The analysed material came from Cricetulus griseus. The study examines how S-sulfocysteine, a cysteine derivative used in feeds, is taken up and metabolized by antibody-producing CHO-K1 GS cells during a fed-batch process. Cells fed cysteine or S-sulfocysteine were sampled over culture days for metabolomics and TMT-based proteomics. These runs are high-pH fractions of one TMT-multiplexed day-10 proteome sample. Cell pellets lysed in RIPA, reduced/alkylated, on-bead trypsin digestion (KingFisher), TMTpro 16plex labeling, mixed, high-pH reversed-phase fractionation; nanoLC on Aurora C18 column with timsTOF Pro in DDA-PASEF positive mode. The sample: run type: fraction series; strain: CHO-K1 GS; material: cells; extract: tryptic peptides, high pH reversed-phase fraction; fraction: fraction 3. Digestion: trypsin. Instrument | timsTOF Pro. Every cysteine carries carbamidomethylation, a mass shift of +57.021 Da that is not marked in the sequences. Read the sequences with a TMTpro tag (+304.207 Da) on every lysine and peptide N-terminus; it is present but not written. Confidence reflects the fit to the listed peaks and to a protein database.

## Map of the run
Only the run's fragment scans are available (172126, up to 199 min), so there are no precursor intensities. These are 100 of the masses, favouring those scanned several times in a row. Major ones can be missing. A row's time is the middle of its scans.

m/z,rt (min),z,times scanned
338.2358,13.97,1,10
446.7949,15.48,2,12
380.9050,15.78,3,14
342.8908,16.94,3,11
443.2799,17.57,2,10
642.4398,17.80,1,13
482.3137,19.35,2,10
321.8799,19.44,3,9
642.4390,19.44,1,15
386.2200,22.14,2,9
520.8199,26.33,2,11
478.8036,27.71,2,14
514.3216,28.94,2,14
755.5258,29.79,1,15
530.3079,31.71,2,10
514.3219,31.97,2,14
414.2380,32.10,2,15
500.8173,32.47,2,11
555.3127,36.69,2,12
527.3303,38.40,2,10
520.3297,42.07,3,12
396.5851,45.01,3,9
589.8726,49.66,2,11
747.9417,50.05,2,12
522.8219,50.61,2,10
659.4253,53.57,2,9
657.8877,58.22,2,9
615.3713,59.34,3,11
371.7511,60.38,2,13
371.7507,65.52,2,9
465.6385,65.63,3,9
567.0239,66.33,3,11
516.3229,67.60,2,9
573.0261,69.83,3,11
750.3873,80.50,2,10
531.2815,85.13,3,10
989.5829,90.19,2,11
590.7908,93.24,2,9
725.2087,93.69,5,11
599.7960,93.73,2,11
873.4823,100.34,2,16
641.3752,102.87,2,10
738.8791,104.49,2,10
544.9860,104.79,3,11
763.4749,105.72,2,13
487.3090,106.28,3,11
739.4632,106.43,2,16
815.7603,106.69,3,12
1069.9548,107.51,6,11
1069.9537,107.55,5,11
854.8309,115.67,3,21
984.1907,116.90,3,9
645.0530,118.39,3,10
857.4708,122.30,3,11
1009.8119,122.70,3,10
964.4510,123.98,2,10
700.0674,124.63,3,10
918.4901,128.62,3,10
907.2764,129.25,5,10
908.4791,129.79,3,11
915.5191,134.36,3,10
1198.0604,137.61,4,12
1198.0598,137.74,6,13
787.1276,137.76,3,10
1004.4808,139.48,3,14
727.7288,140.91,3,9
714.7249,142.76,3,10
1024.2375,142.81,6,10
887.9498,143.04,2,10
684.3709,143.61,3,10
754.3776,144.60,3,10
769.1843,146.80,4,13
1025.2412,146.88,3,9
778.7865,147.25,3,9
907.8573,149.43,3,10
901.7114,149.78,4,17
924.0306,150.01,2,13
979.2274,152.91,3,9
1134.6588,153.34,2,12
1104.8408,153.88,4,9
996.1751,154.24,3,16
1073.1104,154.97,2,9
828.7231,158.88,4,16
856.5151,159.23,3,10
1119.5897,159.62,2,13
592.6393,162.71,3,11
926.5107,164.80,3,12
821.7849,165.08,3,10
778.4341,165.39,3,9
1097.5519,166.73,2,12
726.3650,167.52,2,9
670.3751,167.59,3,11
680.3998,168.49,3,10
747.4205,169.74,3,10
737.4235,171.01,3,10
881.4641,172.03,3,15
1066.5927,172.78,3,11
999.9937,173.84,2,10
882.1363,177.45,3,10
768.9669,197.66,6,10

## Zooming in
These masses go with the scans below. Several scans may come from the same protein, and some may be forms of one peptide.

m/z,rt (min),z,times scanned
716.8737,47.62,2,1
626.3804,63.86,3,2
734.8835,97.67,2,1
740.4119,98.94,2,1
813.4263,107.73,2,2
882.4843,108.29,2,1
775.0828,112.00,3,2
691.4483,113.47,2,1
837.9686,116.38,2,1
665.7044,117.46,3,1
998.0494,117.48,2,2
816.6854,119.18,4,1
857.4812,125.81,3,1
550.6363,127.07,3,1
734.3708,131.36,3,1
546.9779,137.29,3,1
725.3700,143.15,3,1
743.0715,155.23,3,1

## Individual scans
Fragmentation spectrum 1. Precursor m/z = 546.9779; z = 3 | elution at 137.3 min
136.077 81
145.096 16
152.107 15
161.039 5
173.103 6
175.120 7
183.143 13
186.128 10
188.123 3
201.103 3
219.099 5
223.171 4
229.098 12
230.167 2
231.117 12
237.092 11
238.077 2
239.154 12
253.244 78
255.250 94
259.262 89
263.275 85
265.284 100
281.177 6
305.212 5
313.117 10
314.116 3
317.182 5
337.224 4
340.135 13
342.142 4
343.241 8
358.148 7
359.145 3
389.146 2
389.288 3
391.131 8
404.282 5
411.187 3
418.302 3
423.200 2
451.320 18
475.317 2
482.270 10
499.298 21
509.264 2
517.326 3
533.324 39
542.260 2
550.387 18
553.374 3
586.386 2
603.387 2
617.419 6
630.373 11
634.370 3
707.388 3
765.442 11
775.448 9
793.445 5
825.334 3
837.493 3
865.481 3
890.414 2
Call: LDPYAYIPLNR
Probability: 98%
Protein: RRP12-like protein (I79_003416, G3GZW7)
Labelled peaks:
| m/z | ion |
|---|---|
| 175.120 | y1 +R |
| 499.298 | y4 +PLN |
| 775.448 | y6 +YI |
| 418.302 | b1 +L |
| 533.324 | b2 +D |
| 630.373 | b3 +P |
| 793.445 | b4 +Y |
| 482.270 | y4-NH3 |
| 136.077 | Imm-Y |

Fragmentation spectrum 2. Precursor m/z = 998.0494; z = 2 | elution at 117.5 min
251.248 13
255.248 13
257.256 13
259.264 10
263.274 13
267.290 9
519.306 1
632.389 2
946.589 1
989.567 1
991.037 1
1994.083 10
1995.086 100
Call: DVLPCCPEGLVK
Probability: 90%
Protein: RRP12-like protein (I79_003416, G3GZW7)
Labelled peaks:
| m/z | ion |
|---|---|
| 946.589 | y6 |
| 519.306 | b2 +DV |
| 632.389 | b3 +L |
| 1995.086 | precursor |

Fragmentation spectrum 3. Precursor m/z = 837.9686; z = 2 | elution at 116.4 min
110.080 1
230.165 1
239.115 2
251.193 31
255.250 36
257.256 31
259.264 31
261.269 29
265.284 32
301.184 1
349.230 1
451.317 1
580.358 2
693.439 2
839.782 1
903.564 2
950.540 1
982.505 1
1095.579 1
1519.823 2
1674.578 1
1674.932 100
Call: FCIQEIEK
Probability: 90%
Protein: RRP12-like protein (I79_003416, G3GZW7)
Labelled peaks:
| m/z | ion |
|---|---|
| 451.317 | y1 +K |
| 580.358 | y2 +E |
| 693.439 | y3 +I |
| 950.540 | y5 +QE |
| 982.505 | b5 |
| 1095.579 | b6 +I |
| 1674.932 | precursor |

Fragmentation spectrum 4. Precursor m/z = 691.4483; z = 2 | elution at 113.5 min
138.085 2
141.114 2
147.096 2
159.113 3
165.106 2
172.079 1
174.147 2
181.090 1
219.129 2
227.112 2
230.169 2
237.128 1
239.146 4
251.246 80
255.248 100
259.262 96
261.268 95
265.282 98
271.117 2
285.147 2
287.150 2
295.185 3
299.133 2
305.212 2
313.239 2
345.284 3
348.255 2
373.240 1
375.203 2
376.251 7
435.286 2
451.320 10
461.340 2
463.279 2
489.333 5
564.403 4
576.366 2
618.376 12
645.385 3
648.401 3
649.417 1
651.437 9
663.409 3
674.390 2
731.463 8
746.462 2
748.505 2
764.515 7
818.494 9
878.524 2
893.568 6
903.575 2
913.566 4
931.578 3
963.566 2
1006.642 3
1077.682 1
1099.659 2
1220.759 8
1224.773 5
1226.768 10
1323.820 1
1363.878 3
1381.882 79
Call: AIELSLK
Probability: 85%
Lower-ranked matches: other (prob. 15%)
Protein: Signal transducing adapter molecule 1 (Stam, A0A061IF59)
Labelled peaks:
| m/z | ion |
|---|---|
| 451.320 | y1 +K |
| 564.403 | y2 +L |
| 651.437 | y3 +S |
| 764.515 | y4 +L |
| 893.568 | y5 +E |
| 1006.642 | y6 +I |
| 376.251 | b1 +A |
| 489.333 | b2 +I |
| 618.376 | b3 +E |
| 731.463 | b4 +L |
| 818.494 | b5 +S |
| 931.578 | b6 +L |
| 913.566 | b6-H2O |
| 348.255 | a1 |
| 461.340 | a2 |
| 1381.882 | precursor |
| 305.212 | intact tag |

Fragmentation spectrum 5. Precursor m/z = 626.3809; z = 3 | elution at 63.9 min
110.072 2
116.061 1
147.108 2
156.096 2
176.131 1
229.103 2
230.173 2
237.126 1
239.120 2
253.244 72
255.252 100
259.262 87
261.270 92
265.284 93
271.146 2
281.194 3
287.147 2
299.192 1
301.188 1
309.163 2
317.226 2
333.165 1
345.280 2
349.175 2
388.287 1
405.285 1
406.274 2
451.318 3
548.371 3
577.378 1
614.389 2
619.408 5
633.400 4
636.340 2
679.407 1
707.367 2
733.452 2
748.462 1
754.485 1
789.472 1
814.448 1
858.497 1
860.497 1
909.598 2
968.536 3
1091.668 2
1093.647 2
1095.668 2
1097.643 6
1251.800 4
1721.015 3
Call: KATPGAEYK
Probability: 90%
Protein: RRP12-like protein (I79_003416, G3GZW7)
Labelled peaks:
| m/z | ion |
|---|---|
| 451.318 | y1 +K |
| 614.389 | y2 +Y |
| 814.448 | y4 +AE |
| 968.536 | y6 +PG |
| 909.598 | b3 +KAT |

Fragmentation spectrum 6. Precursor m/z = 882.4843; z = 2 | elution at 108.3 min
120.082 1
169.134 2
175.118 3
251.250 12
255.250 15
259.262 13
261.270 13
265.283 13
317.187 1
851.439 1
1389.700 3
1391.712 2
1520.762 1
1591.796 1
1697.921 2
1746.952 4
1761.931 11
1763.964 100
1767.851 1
Call: TSENGALPVVSVMR
Probability: 60%
Lower-ranked matches: other (prob. 40%)
Protein: RRP12-like protein (I79_003416, G3GZW7), if the peptide is right
Labelled peaks:
| m/z | ion |
|---|---|
| 175.118 | y1 +R |
| 1763.964 | precursor |

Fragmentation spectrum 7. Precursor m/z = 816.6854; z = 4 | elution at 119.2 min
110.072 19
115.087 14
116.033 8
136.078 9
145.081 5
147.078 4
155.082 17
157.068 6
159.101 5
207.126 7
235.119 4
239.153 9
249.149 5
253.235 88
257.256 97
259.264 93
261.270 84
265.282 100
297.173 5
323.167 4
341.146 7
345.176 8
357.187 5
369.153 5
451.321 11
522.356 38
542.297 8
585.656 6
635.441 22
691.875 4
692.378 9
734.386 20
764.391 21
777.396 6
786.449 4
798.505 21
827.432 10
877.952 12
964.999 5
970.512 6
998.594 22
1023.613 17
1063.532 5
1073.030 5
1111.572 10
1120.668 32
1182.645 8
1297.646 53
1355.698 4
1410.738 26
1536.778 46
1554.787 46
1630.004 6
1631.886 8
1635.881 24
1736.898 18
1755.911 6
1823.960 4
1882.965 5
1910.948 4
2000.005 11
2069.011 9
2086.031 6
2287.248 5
Call: ECVAPHIADIGSVTSSASGPPQYIAK
Probability: 99%
Protein: RRP12-like protein (I79_003416, G3GZW7)
Labelled peaks:
| m/z | ion |
|---|---|
| 451.321 | y1 +K |
| 522.356 | y2 +A |
| 635.441 | y3 +I |
| 798.505 | y4 +Y |
| 1023.613 | y6 +PQ |
| 1120.668 | y7 +P |
| 764.391 | b4 |
| 1297.646 | b9 |
| 1410.738 | b10 +I |
| 734.386 | b11++ +G |
| 1554.787 | b12 +S |
| 827.432 | b13++ +V |
| 877.952 | b14++ +T |
| 964.999 | b16++ +SS |
| 2000.005 | b17 +A |
| 1536.778 | b12-H2O |
| 1736.898 | b14-H2O |
| 1910.948 | b16-H2O |
| 2069.011 | b18-H2O |
| 1063.532 | b19-H2O++ |
| 155.082 | internal GP |
| 235.119 | internal PH |
| 345.176 | internal GSVT |
| 110.072 | Imm-H |
| 136.078 | Imm-Y |

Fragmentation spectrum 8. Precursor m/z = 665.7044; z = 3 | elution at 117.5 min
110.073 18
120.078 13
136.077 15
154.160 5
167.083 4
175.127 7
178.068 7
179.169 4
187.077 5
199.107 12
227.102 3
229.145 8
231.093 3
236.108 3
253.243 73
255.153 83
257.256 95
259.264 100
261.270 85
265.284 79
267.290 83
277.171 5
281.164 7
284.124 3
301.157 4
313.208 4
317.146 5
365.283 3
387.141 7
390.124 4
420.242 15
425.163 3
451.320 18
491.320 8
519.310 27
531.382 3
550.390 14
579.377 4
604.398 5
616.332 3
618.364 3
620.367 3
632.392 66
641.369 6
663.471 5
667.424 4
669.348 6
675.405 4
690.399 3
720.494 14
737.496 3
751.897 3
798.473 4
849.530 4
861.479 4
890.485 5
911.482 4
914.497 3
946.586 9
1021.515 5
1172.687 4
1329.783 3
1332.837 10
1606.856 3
Same neutral mass as scan 2, at another charge and at about the same time. The peaks in common include scan 2's b2, b3 and y6.
Call: DVLPCCPEGLVK
Probability: 99%
Protein: RRP12-like protein (I79_003416, G3GZW7)
Labelled peaks:
| m/z | ion |
|---|---|
| 451.320 | y1 +K |
| 550.390 | y2 +V |
| 663.471 | y3 +L |
| 720.494 | y4 +G |
| 849.530 | y5 +E |
| 946.586 | y6 +P |
| 420.242 | b1 +D |
| 519.310 | b2 +V |
| 632.392 | b3 +L |
| 491.320 | a2 |
| 604.398 | a3 |

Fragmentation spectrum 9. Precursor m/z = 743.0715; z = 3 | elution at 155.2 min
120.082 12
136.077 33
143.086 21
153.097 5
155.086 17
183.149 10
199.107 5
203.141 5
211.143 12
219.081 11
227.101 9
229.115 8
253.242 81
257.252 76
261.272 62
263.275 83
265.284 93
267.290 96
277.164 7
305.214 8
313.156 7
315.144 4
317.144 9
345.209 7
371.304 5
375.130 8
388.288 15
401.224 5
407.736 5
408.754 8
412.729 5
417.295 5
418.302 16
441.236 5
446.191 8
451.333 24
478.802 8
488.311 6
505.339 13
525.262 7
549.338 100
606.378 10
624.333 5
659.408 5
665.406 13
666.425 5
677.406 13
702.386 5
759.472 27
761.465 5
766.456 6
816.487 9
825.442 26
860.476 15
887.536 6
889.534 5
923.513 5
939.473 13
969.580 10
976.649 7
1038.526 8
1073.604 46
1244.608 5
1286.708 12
Call: LMPLGAADMVVCDVK
Probability: 99%
Protein: Multivesicular body subunit 12A (Mvb12a, G3H4D9)
Labelled peaks:
| m/z | ion |
|---|---|
| 665.406 | y3 +DVK |
| 825.442 | y4 +C |
| 418.302 | b1 +L |
| 549.338 | b2 +M |
| 759.472 | b4 +PL |
| 816.487 | b5 +G |
| 887.536 | b6 +A |
| 1073.604 | b8 +AD |
| 375.130 | internal VCD |
| 525.262 | internal PLGAAD |
| 305.214 | intact tag |

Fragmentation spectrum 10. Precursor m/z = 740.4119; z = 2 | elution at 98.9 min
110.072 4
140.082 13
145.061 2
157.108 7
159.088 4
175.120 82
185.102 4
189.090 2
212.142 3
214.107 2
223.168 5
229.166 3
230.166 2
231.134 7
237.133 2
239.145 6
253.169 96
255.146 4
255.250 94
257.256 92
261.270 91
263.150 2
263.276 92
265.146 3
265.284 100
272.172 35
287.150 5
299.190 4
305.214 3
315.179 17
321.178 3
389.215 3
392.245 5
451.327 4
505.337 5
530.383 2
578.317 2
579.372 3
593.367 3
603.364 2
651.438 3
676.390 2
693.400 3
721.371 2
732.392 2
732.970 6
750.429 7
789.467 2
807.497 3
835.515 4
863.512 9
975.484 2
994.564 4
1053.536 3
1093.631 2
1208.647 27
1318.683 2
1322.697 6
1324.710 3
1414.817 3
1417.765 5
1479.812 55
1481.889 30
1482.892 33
Call: SISTGLMVDPR
Probability: 99%
Protein: WD repeat-containing protein 75 (H671_2g7111, A0A061ID83)
Labelled peaks:
| m/z | ion |
|---|---|
| 175.120 | y1 +R |
| 272.172 | y2 +P |
| 975.484 | y9 |
| 392.245 | b1 +S |
| 505.337 | b2 +I |
| 693.400 | b4 +ST |
| 750.429 | b5 +G |
| 863.512 | b6 +L |
| 994.564 | b7 +M |
| 1093.631 | b8 +V |
| 1208.647 | b9 +D |
| 157.108 | y1-H2O |
| 255.146 | y2-NH3 |
| 835.515 | a6 |
| 1479.812 | precursor |
| 305.214 | intact tag |

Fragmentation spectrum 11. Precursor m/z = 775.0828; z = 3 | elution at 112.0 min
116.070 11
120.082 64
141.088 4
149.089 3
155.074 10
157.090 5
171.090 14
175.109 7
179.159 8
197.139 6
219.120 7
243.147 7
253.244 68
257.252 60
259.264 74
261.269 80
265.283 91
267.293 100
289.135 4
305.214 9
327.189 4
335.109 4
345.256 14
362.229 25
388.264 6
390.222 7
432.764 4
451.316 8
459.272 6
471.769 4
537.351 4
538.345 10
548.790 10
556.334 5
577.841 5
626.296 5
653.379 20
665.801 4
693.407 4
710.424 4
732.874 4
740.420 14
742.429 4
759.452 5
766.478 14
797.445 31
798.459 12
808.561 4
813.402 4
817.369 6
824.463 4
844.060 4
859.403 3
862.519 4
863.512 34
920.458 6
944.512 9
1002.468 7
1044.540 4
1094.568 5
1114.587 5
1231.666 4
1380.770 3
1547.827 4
Call: GPPPSGFSTVNDPLDSK
Probability: 99%
Protein: Multivesicular body subunit 12A (Mvb12a, G3H4D9)
Labelled peaks:
| m/z | ion |
|---|---|
| 451.316 | y1 +K |
| 538.345 | y2 +S |
| 653.379 | y3 +D |
| 327.189 | y3++ |
| 766.478 | y4 +L |
| 863.512 | y5 +P |
| 362.229 | b1 +G |
| 556.334 | b3 +PP |
| 740.420 | b5 +PS |
| 797.445 | b6 +G |
| 944.512 | b7 +F |
| 1231.666 | b10 +STV |
| 1114.587 | b9-H2O |
| 120.082 | Imm-F |
| 305.214 | intact tag |

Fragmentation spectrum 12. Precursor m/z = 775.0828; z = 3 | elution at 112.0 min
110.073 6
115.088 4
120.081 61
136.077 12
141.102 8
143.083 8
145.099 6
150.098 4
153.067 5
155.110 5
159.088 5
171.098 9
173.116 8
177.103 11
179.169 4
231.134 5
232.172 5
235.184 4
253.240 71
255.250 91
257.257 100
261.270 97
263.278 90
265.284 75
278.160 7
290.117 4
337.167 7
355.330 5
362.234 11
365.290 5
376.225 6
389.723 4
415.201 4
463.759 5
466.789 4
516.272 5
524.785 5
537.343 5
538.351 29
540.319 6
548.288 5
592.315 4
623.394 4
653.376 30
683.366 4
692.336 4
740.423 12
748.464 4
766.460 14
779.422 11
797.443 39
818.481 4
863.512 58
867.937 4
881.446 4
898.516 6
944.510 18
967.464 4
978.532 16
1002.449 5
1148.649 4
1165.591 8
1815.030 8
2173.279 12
Same precursor as scan 11 and at about the same time. Shared peaks include that scan's b1, b5, b6, b7, y2, y3, y4 and y5.
Call: GPPPSGFSTVNDPLDSK
Probability: 99%
Protein: Multivesicular body subunit 12A (Mvb12a, G3H4D9)
Labelled peaks:
| m/z | ion |
|---|---|
| 538.351 | y2 +SK |
| 653.376 | y3 +D |
| 766.460 | y4 +L |
| 863.512 | y5 +P |
| 978.532 | y6 +D |
| 362.234 | b1 +G |
| 740.423 | b5 |
| 797.443 | b6 +G |
| 944.510 | b7 +F |
| 120.081 | Imm-F |

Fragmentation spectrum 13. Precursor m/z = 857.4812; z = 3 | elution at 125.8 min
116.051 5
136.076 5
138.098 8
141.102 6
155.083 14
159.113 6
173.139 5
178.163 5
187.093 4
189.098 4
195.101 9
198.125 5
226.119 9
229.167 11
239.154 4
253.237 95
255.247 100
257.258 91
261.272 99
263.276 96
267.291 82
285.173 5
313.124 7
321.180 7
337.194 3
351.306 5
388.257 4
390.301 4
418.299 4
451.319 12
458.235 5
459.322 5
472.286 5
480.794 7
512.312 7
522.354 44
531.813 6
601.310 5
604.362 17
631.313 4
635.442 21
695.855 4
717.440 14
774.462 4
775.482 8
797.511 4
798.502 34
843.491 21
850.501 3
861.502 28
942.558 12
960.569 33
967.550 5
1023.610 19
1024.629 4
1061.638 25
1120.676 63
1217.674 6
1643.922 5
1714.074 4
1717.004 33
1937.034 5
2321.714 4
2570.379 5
Relative to scan 7, the neutral mass is about 693.29 Da lighter. Shared peaks include that scan's y1, y2, y3, y4, y6 and y7. Shifted by that mass: scan 7's b9 to 604.362 (b3 here), b10 to 717.440 (b4 here), b12 to 861.502 (b6 here).
Call: IADIGSVTSSASGPPQYIAK
Probability: 99%
Protein: RRP12-like protein (I79_003416, G3GZW7)
Labelled peaks:
| m/z | ion |
|---|---|
| 451.319 | y1 +K |
| 522.354 | y2 +A |
| 635.442 | y3 +I |
| 798.502 | y4 +Y |
| 1023.610 | y6 +PQ |
| 512.312 | y6++ |
| 1120.676 | y7 +P |
| 418.299 | b1 +I |
| 604.362 | b3 +AD |
| 717.440 | b4 +I |
| 774.462 | b5 +G |
| 861.502 | b6 +S |
| 960.569 | b7 +V |
| 843.491 | b6-H2O |
| 942.558 | b7-H2O |
| 1217.674 | b10-H2O |
| 390.301 | a1 |
| 136.076 | Imm-Y |

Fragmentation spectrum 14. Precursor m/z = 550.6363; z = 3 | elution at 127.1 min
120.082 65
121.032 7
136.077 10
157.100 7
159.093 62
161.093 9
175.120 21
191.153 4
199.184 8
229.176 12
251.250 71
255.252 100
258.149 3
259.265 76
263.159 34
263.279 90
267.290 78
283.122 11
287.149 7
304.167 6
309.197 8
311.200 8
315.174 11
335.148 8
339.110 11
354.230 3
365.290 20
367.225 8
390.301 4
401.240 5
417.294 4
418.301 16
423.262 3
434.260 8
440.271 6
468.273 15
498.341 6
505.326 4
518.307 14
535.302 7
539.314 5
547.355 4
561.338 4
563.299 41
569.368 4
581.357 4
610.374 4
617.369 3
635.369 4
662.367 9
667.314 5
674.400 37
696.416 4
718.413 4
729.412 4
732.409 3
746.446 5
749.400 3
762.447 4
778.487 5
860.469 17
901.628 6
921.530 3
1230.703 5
Call: EEVQWGVFVPR
Probability: 99%
Protein: WD repeat-containing protein 75 (H671_2g7111, A0A061ID83)
Labelled peaks:
| m/z | ion |
|---|---|
| 175.120 | y1 +R |
| 518.307 | y4 +FVP |
| 617.369 | y5 +V |
| 309.197 | y5++ |
| 674.400 | y6 +G |
| 860.469 | y7 +W |
| 434.260 | b1 +E |
| 563.299 | b2 +E |
| 662.367 | b3 +V |
| 535.302 | a2 |
| 304.167 | internal GVF |
| 120.082 | Imm-F |
| 159.093 | Imm-W |

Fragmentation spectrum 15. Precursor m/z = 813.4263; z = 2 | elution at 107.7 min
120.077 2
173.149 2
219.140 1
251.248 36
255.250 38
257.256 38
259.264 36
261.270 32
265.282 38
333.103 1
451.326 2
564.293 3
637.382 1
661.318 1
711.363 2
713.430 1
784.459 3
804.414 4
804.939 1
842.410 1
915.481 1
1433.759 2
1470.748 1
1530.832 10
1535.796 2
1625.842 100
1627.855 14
Call: GSDFMFGEK
Probability: 90%
Protein: RRP12-like protein (I79_003416, G3GZW7)
Labelled peaks:
| m/z | ion |
|---|---|
| 451.326 | y1 +K |
| 637.382 | y3 +GE |
| 784.459 | y4 +F |
| 915.481 | y5 +M |
| 564.293 | b3 +GSD |
| 711.363 | b4 +F |
| 842.410 | b5 +M |
| 804.414 | precursor-H2O++ |
| 1625.842 | precursor |

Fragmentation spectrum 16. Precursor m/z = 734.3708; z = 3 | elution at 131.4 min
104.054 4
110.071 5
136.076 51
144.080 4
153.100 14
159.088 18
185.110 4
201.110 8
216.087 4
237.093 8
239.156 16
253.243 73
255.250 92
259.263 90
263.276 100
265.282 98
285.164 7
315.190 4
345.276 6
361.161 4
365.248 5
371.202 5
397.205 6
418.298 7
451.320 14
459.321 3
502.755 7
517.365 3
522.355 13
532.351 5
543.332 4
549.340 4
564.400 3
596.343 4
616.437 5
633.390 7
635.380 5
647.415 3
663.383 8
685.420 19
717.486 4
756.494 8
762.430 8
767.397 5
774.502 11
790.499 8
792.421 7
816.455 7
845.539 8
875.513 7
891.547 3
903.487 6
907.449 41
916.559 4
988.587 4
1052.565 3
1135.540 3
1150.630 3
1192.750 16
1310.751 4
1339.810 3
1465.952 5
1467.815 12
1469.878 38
Call: LMNEDPMYSMYAK
Probability: 99%
Protein: Signal transducing adapter molecule 1 (Stam, A0A061IF59)
Labelled peaks:
| m/z | ion |
|---|---|
| 451.320 | y1 +K |
| 522.355 | y2 +A |
| 685.420 | y3 +Y |
| 816.455 | y4 +M |
| 903.487 | y5 +S |
| 418.298 | b1 +L |
| 549.340 | b2 +M |
| 663.383 | b3 +N |
| 792.421 | b4 +E |
| 907.449 | b5 +D |
| 1135.540 | b7 +PM |
| 635.380 | a3 |
| 104.054 | Imm-M |
| 136.076 | Imm-Y |

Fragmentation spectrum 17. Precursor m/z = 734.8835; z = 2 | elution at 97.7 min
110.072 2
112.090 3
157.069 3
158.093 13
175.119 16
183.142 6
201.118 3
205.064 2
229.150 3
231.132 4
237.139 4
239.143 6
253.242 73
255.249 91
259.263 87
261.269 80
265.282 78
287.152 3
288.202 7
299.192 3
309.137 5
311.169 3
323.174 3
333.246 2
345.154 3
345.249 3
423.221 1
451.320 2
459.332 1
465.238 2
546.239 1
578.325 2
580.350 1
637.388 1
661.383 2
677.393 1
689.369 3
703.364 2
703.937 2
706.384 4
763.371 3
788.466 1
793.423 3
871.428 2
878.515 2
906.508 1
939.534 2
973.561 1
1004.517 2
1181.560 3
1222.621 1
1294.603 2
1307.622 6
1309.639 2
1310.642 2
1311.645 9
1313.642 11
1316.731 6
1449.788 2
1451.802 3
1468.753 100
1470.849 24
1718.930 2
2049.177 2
Call: CLQSLCDLR
Probability: 90%
Protein: RRP12-like protein (I79_003416, G3GZW7)
Labelled peaks:
| m/z | ion |
|---|---|
| 175.119 | y1 +R |
| 288.202 | y2 +L |
| 763.371 | y6 |
| 1004.517 | y8 +LQ |
| 465.238 | b1 +C |
| 578.325 | b2 +L |
| 706.384 | b3 +Q |
| 793.423 | b4 +S |
| 906.508 | b5 +L |
| 1181.560 | b7 +CD |
| 158.093 | y1-NH3 |
| 546.239 | y4-NH3 |
| 689.369 | b3-NH3 |
| 1468.753 | precursor |

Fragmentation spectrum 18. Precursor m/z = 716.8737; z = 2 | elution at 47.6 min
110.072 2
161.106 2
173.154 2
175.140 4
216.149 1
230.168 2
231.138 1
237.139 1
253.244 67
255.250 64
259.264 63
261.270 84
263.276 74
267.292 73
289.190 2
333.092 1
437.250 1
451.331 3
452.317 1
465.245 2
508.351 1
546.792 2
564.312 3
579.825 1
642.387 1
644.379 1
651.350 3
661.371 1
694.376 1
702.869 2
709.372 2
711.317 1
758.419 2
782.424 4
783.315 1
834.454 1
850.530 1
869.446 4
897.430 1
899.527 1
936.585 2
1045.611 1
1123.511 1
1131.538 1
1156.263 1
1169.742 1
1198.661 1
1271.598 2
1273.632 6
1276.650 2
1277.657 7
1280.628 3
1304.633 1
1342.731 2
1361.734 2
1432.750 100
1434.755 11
Call: CVSNCGK
Probability: 25%
Lower-ranked matches: other (prob. 75%)
Protein: Signal transducing adapter molecule 1 (Stam, A0A061IF59), if the peptide is right
Labelled peaks:
| m/z | ion |
|---|---|
| 508.351 | y2 +GK |
| 782.424 | y4 +NC |
| 869.446 | y5 +S |
| 465.245 | b1 +C |
| 564.312 | b2 +V |
| 651.350 | b3 +S |
| 437.250 | a1 |
| 1432.750 | precursor |

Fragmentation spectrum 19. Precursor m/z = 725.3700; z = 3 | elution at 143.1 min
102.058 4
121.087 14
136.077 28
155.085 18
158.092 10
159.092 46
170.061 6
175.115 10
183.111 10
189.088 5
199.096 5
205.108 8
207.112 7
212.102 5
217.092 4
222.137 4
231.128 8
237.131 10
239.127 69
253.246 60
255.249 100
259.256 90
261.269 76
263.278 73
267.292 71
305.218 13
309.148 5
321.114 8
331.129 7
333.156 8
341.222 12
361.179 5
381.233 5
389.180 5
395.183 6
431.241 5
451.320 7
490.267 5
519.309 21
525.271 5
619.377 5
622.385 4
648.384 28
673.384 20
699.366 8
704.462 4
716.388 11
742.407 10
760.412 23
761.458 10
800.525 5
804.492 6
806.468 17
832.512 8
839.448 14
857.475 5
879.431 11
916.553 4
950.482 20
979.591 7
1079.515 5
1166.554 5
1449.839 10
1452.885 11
Call: DVPGSFTSEAYQWLNR
Probability: 99%
Protein: WD repeat-containing protein 75 (H671_2g7111, A0A061ID83)
Labelled peaks:
| m/z | ion |
|---|---|
| 716.388 | y5 |
| 879.431 | y6 +Y |
| 950.482 | y7 +A |
| 1079.515 | y8 +E |
| 1166.554 | y9 +S |
| 519.309 | b2 +DV |
| 673.384 | b4 +PG |
| 760.412 | b5 +S |
| 158.092 | y1-NH3 |
| 699.366 | y5-NH3 |
| 742.407 | b5-H2O |
| 136.077 | Imm-Y |
| 159.092 | Imm-W |

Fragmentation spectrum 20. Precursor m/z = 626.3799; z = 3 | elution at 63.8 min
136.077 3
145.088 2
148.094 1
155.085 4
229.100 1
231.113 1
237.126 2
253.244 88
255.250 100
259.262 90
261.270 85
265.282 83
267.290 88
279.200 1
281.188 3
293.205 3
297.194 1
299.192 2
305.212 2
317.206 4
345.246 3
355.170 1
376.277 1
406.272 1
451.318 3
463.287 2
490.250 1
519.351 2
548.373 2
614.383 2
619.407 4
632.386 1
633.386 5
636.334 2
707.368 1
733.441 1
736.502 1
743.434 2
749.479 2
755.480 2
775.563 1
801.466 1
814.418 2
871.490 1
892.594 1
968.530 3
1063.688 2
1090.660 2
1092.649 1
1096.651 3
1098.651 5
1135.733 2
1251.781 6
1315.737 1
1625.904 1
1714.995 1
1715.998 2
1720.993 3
The same precursor as scan 5 and at about the same time. Shared peaks include scan 5's y1, y2 and y6.
Call: KATPGAEYK
Probability: 90%
Protein: RRP12-like protein (I79_003416, G3GZW7)
Labelled peaks:
| m/z | ion |
|---|---|
| 451.318 | y1 +K |
| 614.383 | y2 +Y |
| 743.434 | y3 +E |
| 871.490 | y5 +GA |
| 968.530 | y6 +P |
| 1063.688 | b5 |
| 632.386 | b7++ +AE |
| 892.594 | b3-NH3 |
| 136.077 | Imm-Y |

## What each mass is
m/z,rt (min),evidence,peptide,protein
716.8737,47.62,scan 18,CVSNCGK (only a guess),"Stam, if the peptide is right"
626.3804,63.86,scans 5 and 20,KATPGAEYK,RRP12-like protein (G3GZW7)
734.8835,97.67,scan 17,CLQSLCDLR,RRP12-like protein (G3GZW7)
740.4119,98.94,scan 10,SISTGLMVDPR,WD repeat-containing protein 75 (A0A061ID83)
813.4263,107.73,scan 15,GSDFMFGEK,RRP12-like protein (G3GZW7)
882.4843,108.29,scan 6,TSENGALPVVSVMR (uncertain),"RRP12-like protein (G3GZW7), if the peptide is right"
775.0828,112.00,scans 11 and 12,GPPPSGFSTVNDPLDSK,Mvb12a
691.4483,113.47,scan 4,AIELSLK,Stam
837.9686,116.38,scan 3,FCIQEIEK,RRP12-like protein (G3GZW7)
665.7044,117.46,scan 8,DVLPCCPEGLVK,RRP12-like protein (G3GZW7)
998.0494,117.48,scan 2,DVLPCCPEGLVK,RRP12-like protein (G3GZW7)
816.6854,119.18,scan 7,ECVAPHIADIGSVTSSASGPPQYIAK,RRP12-like protein (G3GZW7)
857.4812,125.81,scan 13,IADIGSVTSSASGPPQYIAK,RRP12-like protein (G3GZW7)
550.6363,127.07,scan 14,EEVQWGVFVPR,WD repeat-containing protein 75 (A0A061ID83)
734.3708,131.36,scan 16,LMNEDPMYSMYAK,Stam
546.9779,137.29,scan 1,LDPYAYIPLNR,RRP12-like protein (G3GZW7)
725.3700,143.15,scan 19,DVPGSFTSEAYQWLNR,WD repeat-containing protein 75 (A0A061ID83)
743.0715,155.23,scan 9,LMPLGAADMVVCDVK,Mvb12a

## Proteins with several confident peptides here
- Scans 1, 2, 3, 5, 7, 8, 13, 15, 17 and 20: 8 peptides of RRP12-like protein (I79_003416, G3GZW7). These scans cover residues 363-371, 385-392, 411-422, 543-568, 610-618, 1319-1327 and 1341-1351 of its 1390 residues. Scan 6 may belong here too.
- Scans 4 and 16: 2 peptides of Signal transducing adapter molecule 1 (Stam, A0A061IF59). These scans cover residues 179-185 and 374-386 of its 553 residues. Scan 18 may belong here too.
- Scans 9, 11 and 12: 2 peptides of Multivesicular body subunit 12A (Mvb12a, G3H4D9). These scans cover residues 78-94 and 107-121 of its 271 residues.
- Scans 10, 14 and 19: 3 peptides of WD repeat-containing protein 75 (H671_2g7111, A0A061ID83). These scans cover residues 334-344 and 632-658 of its 835 residues.